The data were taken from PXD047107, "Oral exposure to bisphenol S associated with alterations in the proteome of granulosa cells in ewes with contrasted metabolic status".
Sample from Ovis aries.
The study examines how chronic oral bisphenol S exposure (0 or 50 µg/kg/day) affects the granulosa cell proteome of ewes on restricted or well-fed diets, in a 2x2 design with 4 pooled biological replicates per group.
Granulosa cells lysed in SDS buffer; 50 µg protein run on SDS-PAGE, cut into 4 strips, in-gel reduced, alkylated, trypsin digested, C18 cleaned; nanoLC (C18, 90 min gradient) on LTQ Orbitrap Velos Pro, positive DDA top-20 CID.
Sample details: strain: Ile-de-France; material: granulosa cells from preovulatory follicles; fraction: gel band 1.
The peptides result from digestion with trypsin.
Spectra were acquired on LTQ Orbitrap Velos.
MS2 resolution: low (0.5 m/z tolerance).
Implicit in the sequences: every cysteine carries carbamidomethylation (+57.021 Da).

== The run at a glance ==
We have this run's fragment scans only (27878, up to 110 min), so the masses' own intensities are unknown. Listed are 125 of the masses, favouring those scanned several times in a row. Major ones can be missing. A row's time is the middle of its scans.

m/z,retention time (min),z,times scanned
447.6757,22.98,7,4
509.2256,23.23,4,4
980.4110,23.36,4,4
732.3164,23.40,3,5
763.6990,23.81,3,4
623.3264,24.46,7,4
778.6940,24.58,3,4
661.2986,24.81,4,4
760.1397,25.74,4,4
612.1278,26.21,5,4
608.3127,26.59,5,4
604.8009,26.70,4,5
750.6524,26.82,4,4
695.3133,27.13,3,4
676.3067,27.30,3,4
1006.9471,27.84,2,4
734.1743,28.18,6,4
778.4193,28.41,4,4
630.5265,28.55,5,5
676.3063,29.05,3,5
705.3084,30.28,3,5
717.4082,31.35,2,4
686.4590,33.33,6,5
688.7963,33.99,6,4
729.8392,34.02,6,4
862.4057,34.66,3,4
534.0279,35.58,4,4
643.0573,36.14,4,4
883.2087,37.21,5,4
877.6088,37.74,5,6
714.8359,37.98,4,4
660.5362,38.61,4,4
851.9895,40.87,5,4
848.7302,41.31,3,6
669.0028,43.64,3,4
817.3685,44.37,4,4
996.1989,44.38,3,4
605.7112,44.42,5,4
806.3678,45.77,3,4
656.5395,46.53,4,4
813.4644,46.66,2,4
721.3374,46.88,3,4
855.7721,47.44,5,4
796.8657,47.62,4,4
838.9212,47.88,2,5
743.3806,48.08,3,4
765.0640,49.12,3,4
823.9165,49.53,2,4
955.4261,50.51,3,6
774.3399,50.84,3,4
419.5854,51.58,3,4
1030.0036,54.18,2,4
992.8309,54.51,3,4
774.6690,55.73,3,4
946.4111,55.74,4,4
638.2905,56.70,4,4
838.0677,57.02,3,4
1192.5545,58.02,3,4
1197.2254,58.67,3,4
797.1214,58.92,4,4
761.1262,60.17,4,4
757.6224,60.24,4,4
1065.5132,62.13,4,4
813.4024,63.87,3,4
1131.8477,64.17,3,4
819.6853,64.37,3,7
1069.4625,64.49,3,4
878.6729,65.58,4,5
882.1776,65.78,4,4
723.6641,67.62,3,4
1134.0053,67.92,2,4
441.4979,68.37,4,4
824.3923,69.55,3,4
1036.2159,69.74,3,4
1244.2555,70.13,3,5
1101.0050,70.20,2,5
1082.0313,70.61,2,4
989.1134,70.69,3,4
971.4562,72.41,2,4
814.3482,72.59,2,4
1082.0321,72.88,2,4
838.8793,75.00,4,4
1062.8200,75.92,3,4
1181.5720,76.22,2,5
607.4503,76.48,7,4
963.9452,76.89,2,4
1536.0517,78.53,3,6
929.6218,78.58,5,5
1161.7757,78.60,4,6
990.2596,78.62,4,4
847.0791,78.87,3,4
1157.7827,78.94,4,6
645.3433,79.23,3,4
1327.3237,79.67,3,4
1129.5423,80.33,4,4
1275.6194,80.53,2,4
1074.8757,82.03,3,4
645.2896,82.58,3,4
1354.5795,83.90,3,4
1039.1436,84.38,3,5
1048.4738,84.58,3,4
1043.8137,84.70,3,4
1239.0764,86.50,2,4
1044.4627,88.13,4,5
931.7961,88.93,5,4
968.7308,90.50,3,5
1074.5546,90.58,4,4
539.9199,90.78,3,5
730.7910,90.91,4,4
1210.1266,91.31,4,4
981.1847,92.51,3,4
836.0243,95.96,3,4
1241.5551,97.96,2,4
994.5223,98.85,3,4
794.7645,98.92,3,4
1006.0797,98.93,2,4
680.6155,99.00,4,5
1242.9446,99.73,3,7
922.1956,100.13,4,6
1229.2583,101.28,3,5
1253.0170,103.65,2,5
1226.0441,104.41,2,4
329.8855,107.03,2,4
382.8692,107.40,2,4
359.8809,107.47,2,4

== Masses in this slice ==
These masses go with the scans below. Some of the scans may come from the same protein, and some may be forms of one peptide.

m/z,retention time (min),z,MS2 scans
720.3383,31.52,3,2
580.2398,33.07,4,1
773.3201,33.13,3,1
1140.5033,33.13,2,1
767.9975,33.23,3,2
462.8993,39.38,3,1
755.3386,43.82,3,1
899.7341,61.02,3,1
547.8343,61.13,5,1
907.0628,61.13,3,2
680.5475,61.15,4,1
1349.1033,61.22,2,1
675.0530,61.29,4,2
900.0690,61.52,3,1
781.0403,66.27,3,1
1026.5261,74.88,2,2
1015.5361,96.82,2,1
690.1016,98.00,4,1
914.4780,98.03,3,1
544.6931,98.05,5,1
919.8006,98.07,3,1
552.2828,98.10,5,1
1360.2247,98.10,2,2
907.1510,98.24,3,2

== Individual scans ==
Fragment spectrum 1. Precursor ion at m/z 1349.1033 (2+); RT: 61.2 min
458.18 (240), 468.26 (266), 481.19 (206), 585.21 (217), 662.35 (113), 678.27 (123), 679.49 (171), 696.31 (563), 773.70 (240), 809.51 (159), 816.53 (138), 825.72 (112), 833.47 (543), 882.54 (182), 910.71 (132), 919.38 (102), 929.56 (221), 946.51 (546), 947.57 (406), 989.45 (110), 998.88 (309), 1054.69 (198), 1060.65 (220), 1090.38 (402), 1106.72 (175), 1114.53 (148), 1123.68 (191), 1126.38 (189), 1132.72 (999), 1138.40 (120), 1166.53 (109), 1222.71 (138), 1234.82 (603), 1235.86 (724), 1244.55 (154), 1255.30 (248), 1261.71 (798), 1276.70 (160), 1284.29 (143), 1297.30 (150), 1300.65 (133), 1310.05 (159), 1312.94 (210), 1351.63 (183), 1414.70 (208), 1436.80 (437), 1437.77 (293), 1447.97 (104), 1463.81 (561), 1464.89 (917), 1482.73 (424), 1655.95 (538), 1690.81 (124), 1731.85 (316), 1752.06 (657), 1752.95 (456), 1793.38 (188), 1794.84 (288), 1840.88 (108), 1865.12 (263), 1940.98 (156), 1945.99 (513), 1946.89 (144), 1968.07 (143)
Assigned peaks: 679.49 (b_6-17), 696.31 (b_6), 816.53 (b_7-17), 833.47 (b_7), 929.56 (b_8-17), 946.51 (b_8), 947.57 (b_8+i), 1114.53 (b_9-18), 1132.72 (b_9), 1234.82 (y_11), 1244.55 (b_10-17), 1261.71 (b_10), 1436.80 (y_13), 1437.77 (y_13+i), 1463.81 (b_12), 1752.06 (y_15), 1752.95 (y_15+i), 1865.12 (y_16), 1940.98 (b_16)
Sequences that fit:
  HNNDSQHIWESDSNEFSVIADPR, probability 99%

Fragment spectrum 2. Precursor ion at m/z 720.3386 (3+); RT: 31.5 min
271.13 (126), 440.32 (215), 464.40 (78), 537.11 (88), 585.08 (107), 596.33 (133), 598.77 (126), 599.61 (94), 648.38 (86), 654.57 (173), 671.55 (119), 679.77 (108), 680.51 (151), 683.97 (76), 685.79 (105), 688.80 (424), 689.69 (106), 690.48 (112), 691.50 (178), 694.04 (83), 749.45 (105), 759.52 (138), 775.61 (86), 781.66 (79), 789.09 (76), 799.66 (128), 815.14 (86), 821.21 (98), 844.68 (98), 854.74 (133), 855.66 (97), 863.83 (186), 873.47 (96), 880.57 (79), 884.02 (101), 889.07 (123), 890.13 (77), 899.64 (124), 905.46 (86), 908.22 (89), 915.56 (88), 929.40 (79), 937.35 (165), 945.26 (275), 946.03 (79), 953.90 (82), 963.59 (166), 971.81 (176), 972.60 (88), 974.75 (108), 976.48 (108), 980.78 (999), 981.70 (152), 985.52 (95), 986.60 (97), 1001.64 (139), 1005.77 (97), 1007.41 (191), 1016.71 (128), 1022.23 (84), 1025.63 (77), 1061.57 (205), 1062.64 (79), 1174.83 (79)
Assigned peaks: 271.13 (b_3), 596.33 (y_5), 759.52 (y_6), 799.66 (y_14^2), 863.83 (b_15^2 or y_15^2), 873.47 (y_7), 899.64 (b_16^2), 945.26 (y_16^2), 980.78 (y_17^2), 985.52 (b_9), 1061.57 (y_9), 1062.64 (y_9+i), 1174.83 (y_10)
Sequences that fit:
  AQAYQTGKDISTNYYASQK and a sodium ion in place of a proton (+21.982 Da), position not fixed by the fragments, probability 90%

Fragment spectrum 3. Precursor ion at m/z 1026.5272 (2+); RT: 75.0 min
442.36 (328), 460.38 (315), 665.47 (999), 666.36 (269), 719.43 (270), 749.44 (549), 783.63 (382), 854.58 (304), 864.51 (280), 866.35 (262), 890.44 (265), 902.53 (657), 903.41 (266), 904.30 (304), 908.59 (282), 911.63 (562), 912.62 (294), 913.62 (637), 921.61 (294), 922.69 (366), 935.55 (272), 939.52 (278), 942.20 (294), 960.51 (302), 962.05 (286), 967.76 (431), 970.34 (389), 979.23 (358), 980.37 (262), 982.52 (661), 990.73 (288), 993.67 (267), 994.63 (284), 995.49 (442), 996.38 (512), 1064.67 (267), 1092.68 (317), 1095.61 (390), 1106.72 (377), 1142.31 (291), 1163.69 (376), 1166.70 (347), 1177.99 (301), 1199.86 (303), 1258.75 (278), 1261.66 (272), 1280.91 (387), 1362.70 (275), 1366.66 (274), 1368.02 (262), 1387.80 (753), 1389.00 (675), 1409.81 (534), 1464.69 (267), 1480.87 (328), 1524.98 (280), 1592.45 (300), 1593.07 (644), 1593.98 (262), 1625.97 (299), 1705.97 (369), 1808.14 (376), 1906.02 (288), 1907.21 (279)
Assigned peaks: 460.38 (y_4), 665.47 (b_6), 666.36 (b_6+i), 890.44 (b_8-18), 908.59 (b_8), 913.62 (y_17^2), 960.51 (y_9), 970.34 (y_18^2), 1064.67 (a_10), 1092.68 (b_10), 1163.69 (b_11), 1258.75 (y_12), 1387.80 (y_13), 1389.00 (y_13+i), 1524.98 (y_14), 1625.97 (y_15), 1705.97 (b_16), 1906.02 (b_18), 1907.21 (b_18+i)
Sequences that fit:
  LISLTDENALAGNEELTVK + a sodium ion in place of a proton (+21.982 Da) (site open), probability 90%

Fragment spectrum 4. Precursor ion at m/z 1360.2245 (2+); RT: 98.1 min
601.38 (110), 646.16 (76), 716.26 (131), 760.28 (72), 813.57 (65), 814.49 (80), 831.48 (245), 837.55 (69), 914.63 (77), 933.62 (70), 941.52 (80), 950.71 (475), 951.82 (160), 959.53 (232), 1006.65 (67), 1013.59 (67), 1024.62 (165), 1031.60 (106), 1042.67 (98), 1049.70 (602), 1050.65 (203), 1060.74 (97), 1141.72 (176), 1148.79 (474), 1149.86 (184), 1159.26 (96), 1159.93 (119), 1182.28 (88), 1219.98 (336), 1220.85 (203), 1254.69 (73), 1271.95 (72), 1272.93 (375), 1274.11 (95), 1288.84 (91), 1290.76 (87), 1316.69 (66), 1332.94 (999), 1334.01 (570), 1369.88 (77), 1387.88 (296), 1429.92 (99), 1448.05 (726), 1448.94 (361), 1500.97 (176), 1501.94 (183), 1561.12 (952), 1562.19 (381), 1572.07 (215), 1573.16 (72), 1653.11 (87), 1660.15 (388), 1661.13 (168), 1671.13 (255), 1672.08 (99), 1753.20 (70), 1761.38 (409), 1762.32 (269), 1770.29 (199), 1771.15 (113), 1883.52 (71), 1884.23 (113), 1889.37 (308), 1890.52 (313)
Assigned peaks: 601.38 (b_5), 813.57 (b_7-18), 814.49 (b_7-17), 831.48 (b_7), 837.55 (y_7), 933.62 (y_8-17), 941.52 (b_8-18), 950.71 (y_8), 951.82 (y_8+i), 959.53 (b_8), 1042.67 (b_9-18), 1049.70 (y_9), 1050.65 (y_9+i), 1060.74 (b_9), 1141.72 (b_10-18), 1148.79 (y_10), 1149.86 (y_10+i), 1159.93 (b_10), 1182.28 (y_21^2), 1219.98 (y_11), 1220.85 (y_11+i), 1254.69 (b_11-18), 1272.93 (b_11), 1274.11 (b_11+i), 1332.94 (y_12), 1334.01 (y_12+i), 1369.88 (b_12-18), 1387.88 (b_12), 1429.92 (y_13-18), 1448.05 (y_13), 1448.94 (y_13+i), 1500.97 (b_13), 1501.94 (b_13+i), 1561.12 (y_14), 1562.19 (y_14+i), 1572.07 (b_14), 1573.16 (b_14+i), 1653.11 (b_15-18), 1660.15 (y_15), 1661.13 (y_15+i), 1671.13 (b_15), 1672.08 (b_15+i), 1753.20 (b_16-17), 1761.38 (y_16), 1762.32 (y_16+i), 1770.29 (b_16), 1771.15 (b_16+i), 1889.37 (y_17), 1890.52 (y_17+i)
Sequences that fit:
  VKEDEDDKTVLDLAVVLFETATLR, probability 99%

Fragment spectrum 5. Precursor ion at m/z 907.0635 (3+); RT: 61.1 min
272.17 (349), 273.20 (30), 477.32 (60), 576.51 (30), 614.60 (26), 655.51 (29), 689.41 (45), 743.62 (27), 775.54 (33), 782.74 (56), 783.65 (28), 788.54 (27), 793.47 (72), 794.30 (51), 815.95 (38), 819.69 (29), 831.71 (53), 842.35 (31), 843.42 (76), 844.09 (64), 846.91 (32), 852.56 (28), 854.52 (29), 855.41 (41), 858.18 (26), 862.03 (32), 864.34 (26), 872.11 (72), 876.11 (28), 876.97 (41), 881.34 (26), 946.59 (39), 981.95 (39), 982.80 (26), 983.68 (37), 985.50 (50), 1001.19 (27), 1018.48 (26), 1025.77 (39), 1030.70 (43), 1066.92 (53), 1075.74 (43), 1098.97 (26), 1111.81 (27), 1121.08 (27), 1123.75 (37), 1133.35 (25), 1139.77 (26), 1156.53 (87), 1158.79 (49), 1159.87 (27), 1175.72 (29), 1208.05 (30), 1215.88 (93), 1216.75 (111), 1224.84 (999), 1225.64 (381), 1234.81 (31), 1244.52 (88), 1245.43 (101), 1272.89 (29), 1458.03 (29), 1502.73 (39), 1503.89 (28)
Assigned peaks: none made
Sequences that fit: unassigned

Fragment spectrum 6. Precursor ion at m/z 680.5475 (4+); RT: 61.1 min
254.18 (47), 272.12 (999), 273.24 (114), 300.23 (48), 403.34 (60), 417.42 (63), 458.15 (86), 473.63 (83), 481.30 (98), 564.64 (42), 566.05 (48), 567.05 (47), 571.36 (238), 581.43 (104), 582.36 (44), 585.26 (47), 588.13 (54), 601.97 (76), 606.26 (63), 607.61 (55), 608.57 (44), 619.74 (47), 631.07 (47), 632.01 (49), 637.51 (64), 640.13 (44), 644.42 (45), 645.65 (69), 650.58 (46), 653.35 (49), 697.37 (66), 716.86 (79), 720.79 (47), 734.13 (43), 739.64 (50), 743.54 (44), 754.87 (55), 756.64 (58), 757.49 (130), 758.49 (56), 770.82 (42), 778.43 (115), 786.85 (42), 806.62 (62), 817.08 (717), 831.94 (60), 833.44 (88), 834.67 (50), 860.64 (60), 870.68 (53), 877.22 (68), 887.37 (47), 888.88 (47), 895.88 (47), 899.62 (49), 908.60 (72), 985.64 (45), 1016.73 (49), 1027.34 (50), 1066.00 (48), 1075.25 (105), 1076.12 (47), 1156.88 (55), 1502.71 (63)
Assigned peaks: 254.18 (y_2-18), 272.12 (y_2), 458.15 (y_4), 473.63 (b_8^2), 481.30 (b_4), 571.36 (y_5), 743.54 (b_12^2), 757.49 (y_7), 758.49 (y_7+i), 786.85 (b_13^2), 817.08 (b_21^3), 833.44 (b_7), 908.60 (b_15^2), 1075.25 (b_18^2)
Sequences that fit:
  HNNDSQHIWESDSNEFSVIADPR, carrying a sodium ion in place of a proton (+21.982 Da) at an undetermined site, probability 90%

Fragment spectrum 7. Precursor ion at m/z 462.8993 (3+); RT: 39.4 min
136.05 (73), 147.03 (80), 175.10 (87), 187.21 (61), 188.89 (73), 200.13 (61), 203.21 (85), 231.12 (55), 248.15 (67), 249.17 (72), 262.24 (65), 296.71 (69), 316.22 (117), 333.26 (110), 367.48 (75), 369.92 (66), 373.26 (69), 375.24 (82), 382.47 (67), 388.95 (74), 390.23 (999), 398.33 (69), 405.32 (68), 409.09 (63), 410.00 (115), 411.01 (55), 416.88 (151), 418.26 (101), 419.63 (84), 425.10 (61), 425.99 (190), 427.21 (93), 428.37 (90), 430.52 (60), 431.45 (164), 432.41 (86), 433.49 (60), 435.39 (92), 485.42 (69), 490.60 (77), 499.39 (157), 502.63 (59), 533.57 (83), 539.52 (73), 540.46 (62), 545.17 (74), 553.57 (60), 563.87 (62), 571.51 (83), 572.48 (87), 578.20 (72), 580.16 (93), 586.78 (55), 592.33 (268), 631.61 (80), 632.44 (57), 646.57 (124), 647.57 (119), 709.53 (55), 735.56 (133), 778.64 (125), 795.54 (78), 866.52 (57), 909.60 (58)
Assigned peaks: 136.05 (Y immonium), 175.10 (y_1), 262.24 (y_2), 296.71 (y_6^2), 316.22 (y_3-17), 333.26 (y_3), 390.23 (y_4), 398.33 (b_6^2), 485.42 (b_4), 499.39 (b_8^2 or y_9-18^2), 572.48 (y_10^2), 592.33 (y_6), 795.54 (b_6)
Sequences that fit:
  QDKIYFMAGASR, probability 99%

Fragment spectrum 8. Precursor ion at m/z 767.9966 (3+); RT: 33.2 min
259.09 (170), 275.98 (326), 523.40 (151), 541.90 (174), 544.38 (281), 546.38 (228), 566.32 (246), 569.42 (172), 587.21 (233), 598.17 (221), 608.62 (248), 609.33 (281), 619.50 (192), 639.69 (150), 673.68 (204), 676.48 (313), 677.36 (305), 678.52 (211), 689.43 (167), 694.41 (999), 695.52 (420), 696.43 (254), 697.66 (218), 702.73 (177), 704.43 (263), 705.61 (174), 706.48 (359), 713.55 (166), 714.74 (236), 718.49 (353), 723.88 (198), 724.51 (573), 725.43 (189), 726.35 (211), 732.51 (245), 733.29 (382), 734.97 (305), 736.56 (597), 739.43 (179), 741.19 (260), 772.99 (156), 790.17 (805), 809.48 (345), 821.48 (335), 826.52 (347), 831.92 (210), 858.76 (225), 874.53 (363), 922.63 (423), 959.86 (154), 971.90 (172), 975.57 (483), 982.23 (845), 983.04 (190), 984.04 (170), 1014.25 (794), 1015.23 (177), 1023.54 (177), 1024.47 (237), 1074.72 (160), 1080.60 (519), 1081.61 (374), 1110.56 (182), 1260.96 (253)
Assigned peaks: 275.98 (b_2), 523.40 (b_9^2), 566.32 (y_4), 569.42 (b_5-18), 587.21 (b_5), 676.48 (y_17^3 or y_5-18), 694.41 (y_5), 695.52 (y_5+i), 706.48 (b_6-18), 724.51 (b_6), 725.43 (b_6+i), 732.51 (y_12-18^2), 790.17 (y_13^2), 809.48 (y_6), 821.48 (b_7), 858.76 (y_14^2), 922.63 (y_7), 1014.25 (y_17^2), 1110.56 (y_9)
Sequences that fit:
  FQSSHHPSDM[Oxidation]TSLDQYVER and a sodium ion in place of a proton (+21.982 Da), position not fixed by the fragments, probability 90%

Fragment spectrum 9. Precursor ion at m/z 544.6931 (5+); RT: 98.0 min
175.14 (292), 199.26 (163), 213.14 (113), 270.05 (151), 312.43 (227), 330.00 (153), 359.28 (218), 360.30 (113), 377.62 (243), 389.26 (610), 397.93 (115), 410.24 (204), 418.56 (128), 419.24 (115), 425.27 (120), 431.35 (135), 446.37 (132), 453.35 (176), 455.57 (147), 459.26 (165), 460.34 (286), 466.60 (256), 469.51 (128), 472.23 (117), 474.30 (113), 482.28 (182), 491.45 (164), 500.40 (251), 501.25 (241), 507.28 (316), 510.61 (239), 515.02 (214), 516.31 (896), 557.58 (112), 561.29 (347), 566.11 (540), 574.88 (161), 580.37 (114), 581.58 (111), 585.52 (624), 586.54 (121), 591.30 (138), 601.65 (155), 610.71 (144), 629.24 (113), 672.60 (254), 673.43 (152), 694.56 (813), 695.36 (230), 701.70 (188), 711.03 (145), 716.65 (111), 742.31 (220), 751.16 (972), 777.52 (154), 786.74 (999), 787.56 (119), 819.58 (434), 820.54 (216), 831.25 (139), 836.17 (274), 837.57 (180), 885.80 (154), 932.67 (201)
Assigned peaks: 175.14 (y_1), 389.26 (y_3), 460.34 (y_4), 472.23 (b_4), 561.29 (y_5), 580.37 (b_10^2), 694.56 (b_12^2), 751.16 (b_13^2), 786.74 (b_14^2), 836.17 (b_15^2), 837.57 (y_7), 885.80 (b_16^2)
Sequences that fit:
  VKEDEDDKTVLDLAVVLFETATLR, probability 99%

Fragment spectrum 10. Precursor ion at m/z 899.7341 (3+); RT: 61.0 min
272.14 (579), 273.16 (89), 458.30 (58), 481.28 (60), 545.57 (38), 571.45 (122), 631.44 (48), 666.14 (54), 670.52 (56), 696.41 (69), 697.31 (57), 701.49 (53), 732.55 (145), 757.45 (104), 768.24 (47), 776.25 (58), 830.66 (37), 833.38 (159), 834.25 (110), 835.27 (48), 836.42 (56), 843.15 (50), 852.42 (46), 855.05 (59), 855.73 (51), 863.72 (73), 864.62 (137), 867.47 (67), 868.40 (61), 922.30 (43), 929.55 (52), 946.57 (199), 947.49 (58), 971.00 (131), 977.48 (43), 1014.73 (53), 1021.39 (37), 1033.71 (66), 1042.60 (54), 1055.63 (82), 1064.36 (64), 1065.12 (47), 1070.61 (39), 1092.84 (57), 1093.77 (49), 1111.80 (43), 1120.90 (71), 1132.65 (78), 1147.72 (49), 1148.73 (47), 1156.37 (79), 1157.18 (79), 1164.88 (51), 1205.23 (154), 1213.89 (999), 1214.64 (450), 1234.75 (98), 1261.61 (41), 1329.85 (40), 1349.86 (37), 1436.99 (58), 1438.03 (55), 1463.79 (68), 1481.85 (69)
Same neutral mass as scan 1, in a different charge state and at about the same time. Recurring here: that scan's b_6, b_7, b_8, b_9, b_10, b_12 and y_11.
Assigned peaks: 272.14 (y_2), 458.30 (y_4), 481.28 (b_4), 571.45 (y_5), 631.44 (b_10^2), 670.52 (y_6), 696.41 (b_6), 732.55 (b_12^2), 757.45 (y_7), 833.38 (b_7), 834.25 (b_7+i), 929.55 (b_8-17), 946.57 (b_8), 947.49 (b_8+i), 971.00 (b_16^2), 1014.73 (b_17^2), 1033.71 (y_9), 1132.65 (b_9), 1147.72 (y_10), 1156.37 (b_20^2), 1213.89 (b_21^2), 1234.75 (y_11), 1261.61 (b_10), 1349.86 (y_12), 1463.79 (b_12)
Sequences that fit:
  HNNDSQHIWESDSNEFSVIADPR, probability 99%

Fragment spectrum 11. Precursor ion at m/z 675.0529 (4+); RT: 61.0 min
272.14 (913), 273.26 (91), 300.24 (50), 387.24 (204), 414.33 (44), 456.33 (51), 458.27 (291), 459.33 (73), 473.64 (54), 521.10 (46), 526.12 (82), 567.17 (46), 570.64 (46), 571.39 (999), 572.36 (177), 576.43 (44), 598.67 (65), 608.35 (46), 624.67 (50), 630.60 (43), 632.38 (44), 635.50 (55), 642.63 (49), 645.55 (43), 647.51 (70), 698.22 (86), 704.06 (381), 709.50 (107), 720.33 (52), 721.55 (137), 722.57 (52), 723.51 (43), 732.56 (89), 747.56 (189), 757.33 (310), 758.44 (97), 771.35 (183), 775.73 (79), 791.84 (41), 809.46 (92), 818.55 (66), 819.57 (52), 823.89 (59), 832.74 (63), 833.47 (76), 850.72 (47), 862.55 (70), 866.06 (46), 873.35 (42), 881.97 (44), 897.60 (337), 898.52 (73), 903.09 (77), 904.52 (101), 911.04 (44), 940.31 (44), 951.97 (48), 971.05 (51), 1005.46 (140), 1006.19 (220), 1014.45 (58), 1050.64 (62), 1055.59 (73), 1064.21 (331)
The same neutral mass as scan 10, in a different charge state and at about the same time. Shared peaks include scan 10's b_12^2, b_16^2, b_17^2, y_2, y_4, y_5 and y_7.
Assigned peaks: 272.14 (y_2), 387.24 (y_3), 458.27 (y_4), 459.33 (y_4+i), 571.39 (y_5), 572.36 (y_5+i), 732.56 (b_12^2), 747.56 (b_19^3), 757.33 (y_7), 758.44 (y_7+i), 771.35 (b_20^3), 809.46 (b_21^3), 897.60 (b_15^2), 904.52 (y_8), 971.05 (b_16^2), 1005.46 (b_17-18^2), 1014.45 (b_17^2), 1064.21 (b_18^2)
Sequences that fit:
  HNNDSQHIWESDSNEFSVIADPR, probability 99%

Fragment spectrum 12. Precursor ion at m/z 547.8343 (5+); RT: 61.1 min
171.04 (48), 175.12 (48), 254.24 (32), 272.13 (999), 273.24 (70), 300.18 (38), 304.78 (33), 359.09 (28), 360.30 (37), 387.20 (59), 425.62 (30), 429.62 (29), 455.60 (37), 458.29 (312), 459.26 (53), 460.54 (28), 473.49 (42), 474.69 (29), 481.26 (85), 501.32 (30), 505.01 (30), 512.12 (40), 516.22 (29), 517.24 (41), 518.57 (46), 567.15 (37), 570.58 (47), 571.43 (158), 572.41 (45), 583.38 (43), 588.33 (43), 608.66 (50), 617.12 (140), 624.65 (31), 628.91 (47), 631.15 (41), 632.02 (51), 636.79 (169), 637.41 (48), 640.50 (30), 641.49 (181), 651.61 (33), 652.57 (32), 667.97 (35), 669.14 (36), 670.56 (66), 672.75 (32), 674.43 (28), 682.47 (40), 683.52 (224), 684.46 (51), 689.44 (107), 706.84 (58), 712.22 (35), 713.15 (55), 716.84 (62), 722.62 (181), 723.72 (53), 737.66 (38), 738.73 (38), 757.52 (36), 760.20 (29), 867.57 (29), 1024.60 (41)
Against scan 11, this peptide measures about 37.95 Da heavier. The peaks in common include that scan's y_2, y_3, y_4, y_5 and y_7.
Assigned peaks: 175.12 (y_1), 254.24 (y_2-18), 272.13 (y_2), 387.20 (y_3), 458.29 (y_4), 459.26 (y_4+i), 481.26 (b_4), 571.43 (y_5), 572.41 (y_5+i), 670.56 (y_6), 683.52 (b_17-18^3), 689.44 (b_17^3), 722.62 (b_18^3), 757.52 (y_7)
Sequences that fit:
  HNNDSQHIWESDSNEFSVIADPR and a calcium ion in place of two protons (+37.947 Da), position not fixed by the fragments, probability 90%

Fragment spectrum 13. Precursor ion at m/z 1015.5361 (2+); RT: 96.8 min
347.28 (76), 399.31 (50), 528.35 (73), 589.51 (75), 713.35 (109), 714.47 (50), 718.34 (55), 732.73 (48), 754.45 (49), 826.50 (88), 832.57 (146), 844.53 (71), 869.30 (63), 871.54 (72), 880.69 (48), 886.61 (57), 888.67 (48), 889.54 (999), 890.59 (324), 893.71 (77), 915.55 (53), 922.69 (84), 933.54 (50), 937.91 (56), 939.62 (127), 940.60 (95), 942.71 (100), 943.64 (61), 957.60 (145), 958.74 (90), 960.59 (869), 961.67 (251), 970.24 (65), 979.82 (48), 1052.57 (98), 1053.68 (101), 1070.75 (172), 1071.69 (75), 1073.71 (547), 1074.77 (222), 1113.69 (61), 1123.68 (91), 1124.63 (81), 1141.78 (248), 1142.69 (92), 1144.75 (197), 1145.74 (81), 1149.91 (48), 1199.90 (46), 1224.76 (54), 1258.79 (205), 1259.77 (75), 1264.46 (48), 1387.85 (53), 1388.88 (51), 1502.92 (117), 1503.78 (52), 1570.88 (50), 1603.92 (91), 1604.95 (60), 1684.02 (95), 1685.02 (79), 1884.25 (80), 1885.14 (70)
Relative to scan 3, the neutral mass is about 21.98 Da lighter. The peaks in common include that scan's y_9, y_12 and y_13. Moved by the same mass: that scan's b_8 to 886.61, b_10 to 1070.75, b_11 to 1141.78, b_16 to 1684.02, b_18 to 1884.25.
Assigned peaks: 347.28 (y_3), 399.31 (a_4), 589.51 (y_5), 754.45 (b_7-18), 832.57 (y_7), 871.54 (y_8-18), 886.61 (b_8), 889.54 (y_8), 890.59 (y_8+i), 893.71 (y_17-18^2), 939.62 (b_9-18), 942.71 (y_9-18), 957.60 (b_9), 958.74 (b_9+i), 960.59 (y_9), 961.67 (y_9+i), 1052.57 (b_10-18), 1053.68 (b_10-17), 1070.75 (b_10), 1071.69 (b_10+i), 1073.71 (y_10), 1074.77 (y_10+i), 1113.69 (a_11), 1123.68 (b_11-18), 1124.63 (b_11-18+i), 1141.78 (b_11), 1142.69 (b_11+i), 1144.75 (y_11), 1145.74 (y_11+i), 1258.79 (y_12), 1259.77 (y_12+i), 1387.85 (y_13), 1388.88 (y_13+i), 1502.92 (y_14), 1503.78 (y_14+i), 1570.88 (b_15), 1603.92 (y_15), 1604.95 (y_15+i), 1684.02 (b_16), 1685.02 (b_16+i), 1884.25 (b_18), 1885.14 (b_18+i)
Sequences that fit:
  LISLTDENALAGNEELTVK, probability 99%

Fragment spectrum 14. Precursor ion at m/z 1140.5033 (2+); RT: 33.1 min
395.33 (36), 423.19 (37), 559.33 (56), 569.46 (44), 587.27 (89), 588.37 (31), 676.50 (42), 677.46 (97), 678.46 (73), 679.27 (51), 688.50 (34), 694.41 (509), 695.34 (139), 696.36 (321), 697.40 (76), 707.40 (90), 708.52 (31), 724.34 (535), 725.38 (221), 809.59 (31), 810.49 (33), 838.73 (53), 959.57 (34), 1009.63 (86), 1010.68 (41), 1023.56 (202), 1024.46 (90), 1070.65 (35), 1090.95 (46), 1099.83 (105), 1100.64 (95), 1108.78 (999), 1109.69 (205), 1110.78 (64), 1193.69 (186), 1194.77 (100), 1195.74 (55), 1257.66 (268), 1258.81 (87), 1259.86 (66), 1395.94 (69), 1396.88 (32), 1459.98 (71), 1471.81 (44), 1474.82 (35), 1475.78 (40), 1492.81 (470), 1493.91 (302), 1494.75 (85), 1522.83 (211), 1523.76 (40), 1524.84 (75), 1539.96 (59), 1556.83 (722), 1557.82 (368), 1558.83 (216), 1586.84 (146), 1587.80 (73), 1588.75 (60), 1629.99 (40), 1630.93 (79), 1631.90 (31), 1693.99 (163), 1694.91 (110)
Compared with scan 8, this peptide measures about 21.98 Da lighter. The peaks in common include that scan's b_5, b_6, y_5 and y_6.
Assigned peaks: 559.33 (a_5), 569.46 (b_5-18), 587.27 (b_5), 588.37 (b_5+i), 676.50 (y_5-18), 677.46 (y_5-17), 694.41 (y_5), 695.34 (y_5+i), 696.36 (a_6), 707.40 (b_6-17), 708.52 (b_6-17+i), 724.34 (b_6), 725.38 (b_6+i), 809.59 (y_6), 959.57 (y_16^2), 1009.63 (y_8), 1010.68 (y_8+i), 1023.56 (b_9), 1024.46 (b_9+i), 1257.66 (y_10), 1258.81 (y_10+i), 1471.81 (b_13), 1556.83 (y_13), 1557.82 (y_13+i), 1586.84 (b_14), 1587.80 (b_14+i), 1693.99 (y_14), 1694.91 (y_14+i)
Sequences that fit:
  FQSSHHPSDM[Oxidation]TSLDQYVER, probability 99%

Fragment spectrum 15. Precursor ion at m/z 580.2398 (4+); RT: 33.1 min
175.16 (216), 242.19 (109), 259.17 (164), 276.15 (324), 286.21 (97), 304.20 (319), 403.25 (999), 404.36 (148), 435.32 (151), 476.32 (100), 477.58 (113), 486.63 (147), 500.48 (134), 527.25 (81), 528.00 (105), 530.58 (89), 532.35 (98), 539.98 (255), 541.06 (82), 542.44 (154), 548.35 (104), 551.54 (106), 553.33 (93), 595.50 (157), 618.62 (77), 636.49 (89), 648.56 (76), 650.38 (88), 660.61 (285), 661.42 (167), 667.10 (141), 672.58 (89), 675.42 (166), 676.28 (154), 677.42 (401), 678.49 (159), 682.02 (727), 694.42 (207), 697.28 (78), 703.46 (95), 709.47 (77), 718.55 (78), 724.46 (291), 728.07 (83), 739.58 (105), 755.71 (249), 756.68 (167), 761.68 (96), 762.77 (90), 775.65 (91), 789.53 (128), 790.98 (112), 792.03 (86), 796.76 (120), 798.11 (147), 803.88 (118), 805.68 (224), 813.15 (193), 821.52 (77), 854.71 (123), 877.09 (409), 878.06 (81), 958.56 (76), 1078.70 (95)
Assigned peaks: none made
Sequences that fit: no confident match

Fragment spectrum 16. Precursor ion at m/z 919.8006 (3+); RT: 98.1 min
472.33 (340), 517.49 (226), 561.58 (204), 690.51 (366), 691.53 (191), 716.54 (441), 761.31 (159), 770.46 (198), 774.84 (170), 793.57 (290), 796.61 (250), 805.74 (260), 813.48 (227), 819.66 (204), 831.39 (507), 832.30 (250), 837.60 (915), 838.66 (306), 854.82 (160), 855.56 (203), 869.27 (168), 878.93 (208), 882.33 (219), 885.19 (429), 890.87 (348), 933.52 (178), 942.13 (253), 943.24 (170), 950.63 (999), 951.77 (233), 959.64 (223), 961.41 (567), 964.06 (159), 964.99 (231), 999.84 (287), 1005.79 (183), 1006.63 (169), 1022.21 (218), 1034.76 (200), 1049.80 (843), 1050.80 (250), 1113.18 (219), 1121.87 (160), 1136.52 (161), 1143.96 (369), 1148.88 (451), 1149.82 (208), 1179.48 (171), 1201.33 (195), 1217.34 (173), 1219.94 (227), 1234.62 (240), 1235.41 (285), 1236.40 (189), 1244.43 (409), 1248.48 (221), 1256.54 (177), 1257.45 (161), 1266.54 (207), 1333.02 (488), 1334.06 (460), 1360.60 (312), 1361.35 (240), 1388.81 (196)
Compared with scan 4, the neutral mass is about 37.95 Da heavier. Shared peaks include that scan's b_7, b_8, y_7, y_8, y_9, y_10, y_11 and y_12. Shifted by that mass, divided by the ion's charge: that scan's y_21^2 to 1201.33.
Assigned peaks: 472.33 (b_4), 561.58 (y_5), 690.51 (y_6), 691.53 (y_6+i), 716.54 (b_6), 796.61 (b_14-18^2), 805.74 (b_14^2), 813.48 (b_7-18), 819.66 (y_7-18), 831.39 (b_7), 832.30 (b_7+i), 837.60 (y_7), 838.66 (y_7+i), 950.63 (y_8), 951.77 (y_8+i), 959.64 (b_8), 961.41 (b_17^2), 964.06 (y_17^2), 1034.76 (b_18^2), 1049.80 (y_9), 1050.80 (y_9+i), 1143.96 (y_20^2), 1148.88 (y_10), 1201.33 (y_21^2), 1219.94 (y_11), 1333.02 (y_12), 1334.06 (y_12+i)
Sequences that fit:
  VKEDEDDKTVLDLAVVLFETATLR, carrying a calcium ion in place of two protons (+37.947 Da) at an undetermined site, probability 90%

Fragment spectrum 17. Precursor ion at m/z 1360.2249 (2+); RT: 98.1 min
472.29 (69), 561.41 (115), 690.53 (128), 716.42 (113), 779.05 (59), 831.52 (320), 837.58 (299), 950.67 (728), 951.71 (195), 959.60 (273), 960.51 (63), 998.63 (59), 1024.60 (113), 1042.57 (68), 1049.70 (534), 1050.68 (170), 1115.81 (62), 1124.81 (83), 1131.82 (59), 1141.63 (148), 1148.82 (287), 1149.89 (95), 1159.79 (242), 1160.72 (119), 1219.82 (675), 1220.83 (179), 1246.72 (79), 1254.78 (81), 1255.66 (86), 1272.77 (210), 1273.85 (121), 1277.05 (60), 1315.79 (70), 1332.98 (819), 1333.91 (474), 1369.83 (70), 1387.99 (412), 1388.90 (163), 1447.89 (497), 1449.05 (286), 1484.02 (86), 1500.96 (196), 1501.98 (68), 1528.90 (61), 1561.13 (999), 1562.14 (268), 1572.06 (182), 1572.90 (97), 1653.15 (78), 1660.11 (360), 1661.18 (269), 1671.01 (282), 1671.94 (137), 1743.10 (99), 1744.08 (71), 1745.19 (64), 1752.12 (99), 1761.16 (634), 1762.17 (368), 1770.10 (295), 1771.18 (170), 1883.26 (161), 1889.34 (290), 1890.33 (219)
The same precursor as scan 4 and at about the same time. Recurring here: that scan's y_10, y_11, y_12, y_13, y_14, y_15, y_16 and y_17.
Assigned peaks: 472.29 (b_4), 561.41 (y_5), 690.53 (y_6), 716.42 (b_6), 831.52 (b_7), 837.58 (y_7), 950.67 (y_8), 951.71 (y_8+i), 959.60 (b_8), 960.51 (b_8+i), 1042.57 (b_9-18), 1049.70 (y_9), 1050.68 (y_9+i), 1115.81 (y_20-18^2), 1124.81 (y_20^2), 1141.63 (b_10-18), 1148.82 (y_10), 1149.89 (y_10+i), 1159.79 (b_10), 1160.72 (b_10+i), 1219.82 (y_11), 1220.83 (y_11+i), 1246.72 (y_22^2), 1254.78 (b_11-18), 1255.66 (b_11-17), 1272.77 (b_11), 1273.85 (b_11+i), 1315.79 (y_12-17), 1332.98 (y_12), 1333.91 (y_12+i), 1369.83 (b_12-18), 1387.99 (b_12), 1388.90 (b_12+i), 1447.89 (y_13), 1449.05 (y_13+i), 1500.96 (b_13), 1501.98 (b_13+i), 1561.13 (y_14), 1562.14 (y_14+i), 1572.06 (b_14), 1572.90 (b_14+i), 1653.15 (b_15-18), 1660.11 (y_15), 1661.18 (y_15+i), 1671.01 (b_15), 1671.94 (b_15+i), 1743.10 (y_16-18), 1752.12 (b_16-18), 1761.16 (y_16), 1762.17 (y_16+i), 1770.10 (b_16), 1771.18 (b_16+i), 1883.26 (b_17), 1889.34 (y_17), 1890.33 (y_17+i)
Sequences that fit:
  VKEDEDDKTVLDLAVVLFETATLR, probability 99%

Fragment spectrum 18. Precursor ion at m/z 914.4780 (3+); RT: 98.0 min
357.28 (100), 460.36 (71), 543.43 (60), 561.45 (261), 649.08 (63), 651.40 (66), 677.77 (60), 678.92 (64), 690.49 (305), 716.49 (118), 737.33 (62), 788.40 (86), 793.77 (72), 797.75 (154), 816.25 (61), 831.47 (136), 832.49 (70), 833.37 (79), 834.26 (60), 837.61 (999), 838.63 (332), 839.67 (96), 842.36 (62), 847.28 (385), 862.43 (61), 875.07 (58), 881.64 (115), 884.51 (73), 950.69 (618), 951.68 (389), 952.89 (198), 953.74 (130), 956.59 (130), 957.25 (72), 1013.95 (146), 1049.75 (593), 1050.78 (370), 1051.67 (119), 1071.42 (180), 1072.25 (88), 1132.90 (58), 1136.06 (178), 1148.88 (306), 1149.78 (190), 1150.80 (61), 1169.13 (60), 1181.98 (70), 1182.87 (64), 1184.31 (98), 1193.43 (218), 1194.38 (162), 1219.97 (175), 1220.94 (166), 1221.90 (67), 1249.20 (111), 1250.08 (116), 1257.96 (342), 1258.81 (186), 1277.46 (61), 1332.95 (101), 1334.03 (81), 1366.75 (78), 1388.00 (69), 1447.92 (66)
Compared with scan 17, the neutral mass is about 21.98 Da heavier. The peaks in common include that scan's y_6, y_7, y_8, y_9, y_10, y_11, y_12 and y_13. Moved by the same mass, divided by the ion's charge: that scan's y_20^2 to 1136.06, y_22^2 to 1257.96.
Assigned peaks: 357.28 (b_3), 460.36 (y_4), 543.43 (y_5-18), 561.45 (y_5), 690.49 (y_6), 716.49 (b_6), 797.75 (b_14^2), 837.61 (y_7), 838.63 (y_7+i), 847.28 (b_15^2), 950.69 (y_8), 951.68 (y_8+i), 1013.95 (y_18^2), 1049.75 (y_9), 1050.78 (y_9+i), 1071.42 (y_19^2), 1132.90 (b_20-18^2), 1136.06 (y_20^2), 1148.88 (y_10), 1149.78 (y_10+i), 1184.31 (y_21-18^2), 1193.43 (y_21^2), 1219.97 (y_11), 1220.94 (y_11+i), 1257.96 (y_22^2), 1332.95 (y_12), 1334.03 (y_12+i), 1447.92 (y_13)
Sequences that fit:
  VKEDEDDKTVLDLAVVLFETATLR with a sodium ion in place of a proton (+21.982 Da) (unlocalised), probability 90%

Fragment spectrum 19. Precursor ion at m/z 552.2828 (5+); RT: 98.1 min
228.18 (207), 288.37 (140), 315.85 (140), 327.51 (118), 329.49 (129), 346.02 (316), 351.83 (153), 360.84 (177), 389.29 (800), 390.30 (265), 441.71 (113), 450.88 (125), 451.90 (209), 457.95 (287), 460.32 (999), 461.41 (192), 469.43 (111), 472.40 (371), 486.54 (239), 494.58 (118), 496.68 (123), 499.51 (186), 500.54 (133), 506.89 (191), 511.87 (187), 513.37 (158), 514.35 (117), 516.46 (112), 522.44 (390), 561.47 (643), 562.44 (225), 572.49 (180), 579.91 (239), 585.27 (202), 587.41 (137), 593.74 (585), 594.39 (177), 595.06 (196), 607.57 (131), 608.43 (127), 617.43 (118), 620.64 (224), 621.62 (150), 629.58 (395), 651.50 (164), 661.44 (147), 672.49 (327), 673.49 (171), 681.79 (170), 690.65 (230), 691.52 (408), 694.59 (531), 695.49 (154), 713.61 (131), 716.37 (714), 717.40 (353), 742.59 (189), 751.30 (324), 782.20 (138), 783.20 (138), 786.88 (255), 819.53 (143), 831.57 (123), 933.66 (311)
Assigned peaks: none made
Sequences that fit: no reliable match

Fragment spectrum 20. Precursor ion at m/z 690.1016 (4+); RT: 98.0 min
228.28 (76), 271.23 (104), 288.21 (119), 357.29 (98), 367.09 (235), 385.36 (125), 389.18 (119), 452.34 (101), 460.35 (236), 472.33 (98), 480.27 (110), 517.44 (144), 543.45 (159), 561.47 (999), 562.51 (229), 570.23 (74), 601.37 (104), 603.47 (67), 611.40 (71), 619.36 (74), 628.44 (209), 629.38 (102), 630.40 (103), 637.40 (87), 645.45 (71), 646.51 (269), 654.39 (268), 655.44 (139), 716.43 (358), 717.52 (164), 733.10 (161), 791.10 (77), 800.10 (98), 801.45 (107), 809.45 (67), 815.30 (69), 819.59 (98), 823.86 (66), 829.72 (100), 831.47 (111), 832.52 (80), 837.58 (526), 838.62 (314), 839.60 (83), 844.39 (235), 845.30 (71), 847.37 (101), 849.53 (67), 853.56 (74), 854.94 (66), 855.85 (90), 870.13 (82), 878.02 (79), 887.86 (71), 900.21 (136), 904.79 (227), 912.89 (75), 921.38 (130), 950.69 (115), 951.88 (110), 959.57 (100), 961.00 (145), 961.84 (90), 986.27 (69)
The same neutral mass as scan 16, at another charge and at about the same time. Recurring here: that scan's b_4, b_6, b_7, b_8, b_17^2, y_5, y_7 and y_8.
Assigned peaks: 228.28 (b_2), 288.21 (y_2), 357.29 (b_3), 460.35 (y_4), 472.33 (b_4), 480.27 (b_8^2), 543.45 (y_5-18), 561.47 (y_5), 562.51 (y_5+i), 601.37 (b_5), 716.43 (b_6), 717.52 (b_6+i), 800.10 (y_14^2), 801.45 (y_21^3), 819.59 (y_7-18), 831.47 (b_7), 837.58 (y_7), 838.62 (y_7+i), 849.53 (y_15^2), 854.94 (b_15^2), 900.21 (y_16^2), 904.79 (b_16^2), 950.69 (y_8), 959.57 (b_8), 961.00 (b_17^2)
Sequences that fit:
  VKEDEDDKTVLDLAVVLFETATLR with a calcium ion in place of two protons (+37.947 Da) (unlocalised), probability 90%

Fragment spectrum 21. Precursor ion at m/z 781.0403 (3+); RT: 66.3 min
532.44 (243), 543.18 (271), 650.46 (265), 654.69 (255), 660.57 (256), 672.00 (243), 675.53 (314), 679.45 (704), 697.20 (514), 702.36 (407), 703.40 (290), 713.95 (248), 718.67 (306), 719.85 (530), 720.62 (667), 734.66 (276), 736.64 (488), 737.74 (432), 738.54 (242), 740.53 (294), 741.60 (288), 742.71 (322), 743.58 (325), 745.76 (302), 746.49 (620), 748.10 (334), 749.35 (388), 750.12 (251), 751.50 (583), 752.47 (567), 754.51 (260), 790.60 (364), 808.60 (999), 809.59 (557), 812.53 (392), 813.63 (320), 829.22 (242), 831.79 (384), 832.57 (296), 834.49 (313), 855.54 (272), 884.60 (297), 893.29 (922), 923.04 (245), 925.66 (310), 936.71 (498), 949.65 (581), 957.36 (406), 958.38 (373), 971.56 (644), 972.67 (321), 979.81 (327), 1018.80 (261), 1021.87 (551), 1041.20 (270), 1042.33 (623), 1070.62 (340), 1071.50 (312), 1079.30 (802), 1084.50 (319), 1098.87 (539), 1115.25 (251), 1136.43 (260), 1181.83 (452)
Assigned peaks: 532.44 (y_5), 679.45 (y_6), 754.51 (y_12^2), 808.60 (y_7), 809.59 (y_7+i), 834.49 (b_7), 893.29 (y_14^2), 936.71 (y_8), 957.36 (y_15^2), 971.56 (b_8), 972.67 (b_8+i), 1021.87 (y_16^2), 1079.30 (y_17^2)
Sequences that fit:
  IADEKYNDTFWKEFGTNIK with a sodium ion in place of a proton (+21.982 Da); the site is not settled, probability 90%

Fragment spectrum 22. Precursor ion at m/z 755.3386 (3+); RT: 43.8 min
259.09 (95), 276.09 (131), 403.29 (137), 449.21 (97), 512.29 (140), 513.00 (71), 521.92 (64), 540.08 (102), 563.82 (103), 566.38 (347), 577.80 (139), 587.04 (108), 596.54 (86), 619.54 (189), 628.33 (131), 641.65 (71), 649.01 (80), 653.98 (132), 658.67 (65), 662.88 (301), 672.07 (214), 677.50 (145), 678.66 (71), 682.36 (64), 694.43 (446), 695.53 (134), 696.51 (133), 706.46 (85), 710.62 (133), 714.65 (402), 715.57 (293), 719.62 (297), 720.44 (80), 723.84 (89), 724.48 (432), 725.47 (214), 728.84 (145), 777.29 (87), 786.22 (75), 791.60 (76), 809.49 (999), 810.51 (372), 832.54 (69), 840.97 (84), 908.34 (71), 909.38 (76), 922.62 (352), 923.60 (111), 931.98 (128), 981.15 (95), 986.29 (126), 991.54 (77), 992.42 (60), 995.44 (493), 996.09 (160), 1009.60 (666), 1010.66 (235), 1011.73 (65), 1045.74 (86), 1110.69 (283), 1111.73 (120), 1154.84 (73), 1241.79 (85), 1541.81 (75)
Relative to scan 14, the neutral mass is about 16.00 Da lighter. Recurring here: that scan's b_6, y_5, y_6 and y_8. Moved by the same mass: scan 14's y_10 to 1241.79.
Assigned peaks: 276.09 (b_2), 403.29 (y_3), 512.29 (b_9^2), 566.38 (y_4), 577.80 (b_10^2), 619.54 (b_11-18^2), 628.33 (b_11^2), 662.88 (b_12-18^2), 672.07 (b_12^2), 677.50 (y_5-17), 678.66 (y_5-17+i), 694.43 (y_5), 695.53 (y_5+i), 706.46 (b_6-18 or y_18^3), 719.62 (b_13-18^2), 724.48 (b_6), 725.47 (b_6+i), 786.22 (b_14^2), 791.60 (y_6-18), 809.49 (y_6), 810.51 (y_6+i), 840.97 (b_15-18^2), 922.62 (y_7), 923.60 (y_7+i), 981.15 (b_17^2), 991.54 (y_8-18), 992.42 (y_8-18+i), 1009.60 (y_8), 1010.66 (y_8+i), 1045.74 (b_18^2), 1110.69 (y_9), 1111.73 (y_9+i), 1241.79 (y_10)
Sequences that fit:
  FQSSHHPSDMTSLDQYVER, probability 99%

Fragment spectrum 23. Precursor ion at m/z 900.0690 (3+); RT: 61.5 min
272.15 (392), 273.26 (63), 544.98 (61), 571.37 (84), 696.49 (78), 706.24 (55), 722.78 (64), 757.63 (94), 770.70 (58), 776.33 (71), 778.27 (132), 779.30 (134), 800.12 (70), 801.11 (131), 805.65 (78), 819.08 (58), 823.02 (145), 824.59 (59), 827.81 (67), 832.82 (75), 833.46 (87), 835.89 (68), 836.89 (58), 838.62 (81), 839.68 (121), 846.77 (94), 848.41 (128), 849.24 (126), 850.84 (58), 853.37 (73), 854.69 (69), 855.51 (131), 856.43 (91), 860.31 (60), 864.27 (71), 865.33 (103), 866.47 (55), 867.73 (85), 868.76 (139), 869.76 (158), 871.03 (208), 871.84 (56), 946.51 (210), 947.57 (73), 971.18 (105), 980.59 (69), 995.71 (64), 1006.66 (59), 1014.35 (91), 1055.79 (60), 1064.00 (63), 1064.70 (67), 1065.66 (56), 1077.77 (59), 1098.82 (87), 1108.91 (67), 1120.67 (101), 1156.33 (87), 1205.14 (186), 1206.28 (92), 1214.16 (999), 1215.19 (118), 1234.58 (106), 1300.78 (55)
Assigned peaks: 272.15 (y_2), 571.37 (y_5), 696.49 (b_6), 757.63 (y_7), 778.27 (y_20^3), 832.82 (b_14^2), 946.51 (b_8), 947.57 (b_8+i), 971.18 (b_16^2), 1014.35 (b_17^2), 1064.00 (b_18^2), 1120.67 (b_19^2), 1156.33 (b_20^2), 1234.58 (y_11)
Sequences that fit:
  HNNDSQHIWESDSNEFSVIADPR via the M+1 peak, probability 98%

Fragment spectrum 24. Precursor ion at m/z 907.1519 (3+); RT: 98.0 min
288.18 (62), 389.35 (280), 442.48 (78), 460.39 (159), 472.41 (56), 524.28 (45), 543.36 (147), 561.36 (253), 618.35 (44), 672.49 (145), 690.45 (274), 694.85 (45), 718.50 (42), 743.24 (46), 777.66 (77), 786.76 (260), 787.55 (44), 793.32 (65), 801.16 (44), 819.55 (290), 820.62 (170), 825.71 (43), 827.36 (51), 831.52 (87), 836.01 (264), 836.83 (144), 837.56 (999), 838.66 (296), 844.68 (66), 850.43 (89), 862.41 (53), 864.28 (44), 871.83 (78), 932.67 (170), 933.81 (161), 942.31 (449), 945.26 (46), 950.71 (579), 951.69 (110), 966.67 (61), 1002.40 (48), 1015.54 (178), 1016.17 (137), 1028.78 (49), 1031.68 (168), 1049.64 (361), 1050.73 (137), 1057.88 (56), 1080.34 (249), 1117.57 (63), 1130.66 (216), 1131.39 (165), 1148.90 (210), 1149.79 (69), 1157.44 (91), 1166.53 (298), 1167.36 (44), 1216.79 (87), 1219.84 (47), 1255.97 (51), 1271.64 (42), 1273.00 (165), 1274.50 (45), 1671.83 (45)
The same neutral mass as scan 4, in a different charge state and at about the same time. Recurring here: that scan's b_7, y_7, y_8, y_9, y_10 and y_11.
Assigned peaks: 288.18 (y_2), 389.35 (y_3), 442.48 (y_4-18), 460.39 (y_4), 472.41 (b_4), 543.36 (y_5-18), 561.36 (y_5), 672.49 (y_6-18), 690.45 (y_6), 777.66 (b_14-18^2), 786.76 (b_14^2), 819.55 (y_7-18), 820.62 (y_7-18+i), 831.52 (b_7), 836.01 (b_15^2), 837.56 (y_7), 838.66 (y_7+i), 932.67 (y_8-18), 942.31 (b_17^2), 945.26 (y_17^2), 950.71 (y_8), 951.69 (y_8+i), 1015.54 (b_18^2), 1031.68 (y_9-18), 1049.64 (y_9), 1050.73 (y_9+i), 1080.34 (b_19^2), 1130.66 (b_20^2), 1148.90 (y_10), 1149.79 (y_10+i), 1157.44 (b_21-18^2), 1166.53 (b_21^2), 1216.79 (b_22^2), 1219.84 (y_11)
Sequences that fit:
  VKEDEDDKTVLDLAVVLFETATLR, probability 99%

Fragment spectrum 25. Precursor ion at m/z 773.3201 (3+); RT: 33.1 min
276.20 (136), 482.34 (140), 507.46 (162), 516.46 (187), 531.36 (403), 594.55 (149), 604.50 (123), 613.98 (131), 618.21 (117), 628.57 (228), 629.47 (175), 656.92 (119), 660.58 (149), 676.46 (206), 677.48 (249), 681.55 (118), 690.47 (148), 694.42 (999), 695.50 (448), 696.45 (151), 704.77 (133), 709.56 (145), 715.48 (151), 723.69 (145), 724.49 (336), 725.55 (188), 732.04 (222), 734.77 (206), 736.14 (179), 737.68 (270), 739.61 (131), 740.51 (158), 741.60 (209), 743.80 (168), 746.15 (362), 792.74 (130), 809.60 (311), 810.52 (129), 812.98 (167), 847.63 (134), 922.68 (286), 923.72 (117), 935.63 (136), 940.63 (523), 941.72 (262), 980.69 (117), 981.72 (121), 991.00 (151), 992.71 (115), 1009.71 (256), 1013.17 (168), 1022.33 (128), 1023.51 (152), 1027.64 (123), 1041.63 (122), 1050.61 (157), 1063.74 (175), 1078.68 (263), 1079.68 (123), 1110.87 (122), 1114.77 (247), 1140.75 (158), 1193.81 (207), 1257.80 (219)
Assigned peaks: 531.36 (b_9^2), 677.48 (y_5-17), 694.42 (y_5), 695.50 (y_5+i), 724.49 (b_6), 725.55 (b_6+i), 809.60 (y_6), 810.52 (y_6+i), 812.98 (b_14^2), 922.68 (y_7), 923.72 (y_7+i), 1009.71 (y_8), 1022.33 (y_17^2), 1063.74 (b_18-18^2), 1110.87 (y_9), 1257.80 (y_10)
Sequences that fit:
  FQSSHHPSDM[Oxidation]TSLDQYVER with a calcium ion in place of two protons (+37.947 Da) (unlocalised), probability 40%
  something unlisted, probability 60%

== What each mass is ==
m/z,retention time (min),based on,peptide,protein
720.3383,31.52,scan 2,"AQAYQTGKDISTNYYASQK plus a sodium ion in place of a proton (+21.982 Da), site not determined",Endoplasmin (A0A6P3TF14)
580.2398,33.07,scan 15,unknown,-
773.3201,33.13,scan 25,FQSSHHPSDM[Oxidation]TSLDQYVER + a calcium ion in place of two protons (+37.947 Da) (site open) (only a guess),"Endoplasmin (A0A6P3TF14), if the peptide is right"
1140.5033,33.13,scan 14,FQSSHHPSDM[Oxidation]TSLDQYVER,Endoplasmin (A0A6P3TF14)
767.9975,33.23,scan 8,FQSSHHPSDM[Oxidation]TSLDQYVER with a sodium ion in place of a proton (+21.982 Da); the site is not settled,Endoplasmin (A0A6P3TF14)
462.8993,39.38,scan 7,QDKIYFMAGASR,Endoplasmin (A0A6P3TF14)
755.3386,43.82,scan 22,FQSSHHPSDMTSLDQYVER,Endoplasmin (A0A6P3TF14)
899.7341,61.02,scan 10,HNNDSQHIWESDSNEFSVIADPR,Endoplasmin (A0A6P3TF14)
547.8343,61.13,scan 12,HNNDSQHIWESDSNEFSVIADPR with a calcium ion in place of two protons (+37.947 Da); the site is not settled,Endoplasmin (A0A6P3TF14)
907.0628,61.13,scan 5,unknown,-
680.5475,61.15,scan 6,HNNDSQHIWESDSNEFSVIADPR with a sodium ion in place of a proton (+21.982 Da) (unlocalised),Endoplasmin (A0A6P3TF14)
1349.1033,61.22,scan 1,HNNDSQHIWESDSNEFSVIADPR,Endoplasmin (A0A6P3TF14)
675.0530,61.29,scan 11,HNNDSQHIWESDSNEFSVIADPR,Endoplasmin (A0A6P3TF14)
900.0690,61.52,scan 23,HNNDSQHIWESDSNEFSVIADPR via the M+1 peak,Endoplasmin (A0A6P3TF14)
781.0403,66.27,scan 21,"IADEKYNDTFWKEFGTNIK plus a sodium ion in place of a proton (+21.982 Da), site not determined",Endoplasmin (A0A6P3TF14)
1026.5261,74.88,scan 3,LISLTDENALAGNEELTVK with a sodium ion in place of a proton (+21.982 Da); the site is not settled,Endoplasmin (A0A6P3TF14)
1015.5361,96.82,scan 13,LISLTDENALAGNEELTVK,Endoplasmin (A0A6P3TF14)
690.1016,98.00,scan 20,"VKEDEDDKTVLDLAVVLFETATLR, carrying a calcium ion in place of two protons (+37.947 Da) at an undetermined site",Endoplasmin (A0A6P3TF14)
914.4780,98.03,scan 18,VKEDEDDKTVLDLAVVLFETATLR + a sodium ion in place of a proton (+21.982 Da) (site open),Endoplasmin (A0A6P3TF14)
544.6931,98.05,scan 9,VKEDEDDKTVLDLAVVLFETATLR,Endoplasmin (A0A6P3TF14)
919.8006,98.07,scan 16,"VKEDEDDKTVLDLAVVLFETATLR plus a calcium ion in place of two protons (+37.947 Da), site not determined",Endoplasmin (A0A6P3TF14)
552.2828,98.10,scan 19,unknown,-
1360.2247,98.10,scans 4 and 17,VKEDEDDKTVLDLAVVLFETATLR,Endoplasmin (A0A6P3TF14)
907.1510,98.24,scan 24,VKEDEDDKTVLDLAVVLFETATLR,Endoplasmin (A0A6P3TF14)

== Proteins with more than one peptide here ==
- Scans 1, 2, 3, 4, 6, 7, 8, 9, 10, 11, 12, 13, 14, 16, 17, 18, 20, 21, 22, 23 and 24: 7 peptides of Endoplasmin (JEQ12_014739, A0A6P3TF14). These scans cover residues 117-135, 215-237, 475-493, 512-530, 535-546, 664-682 and 701-724 of its 804 residues. Scan 25 may belong here too.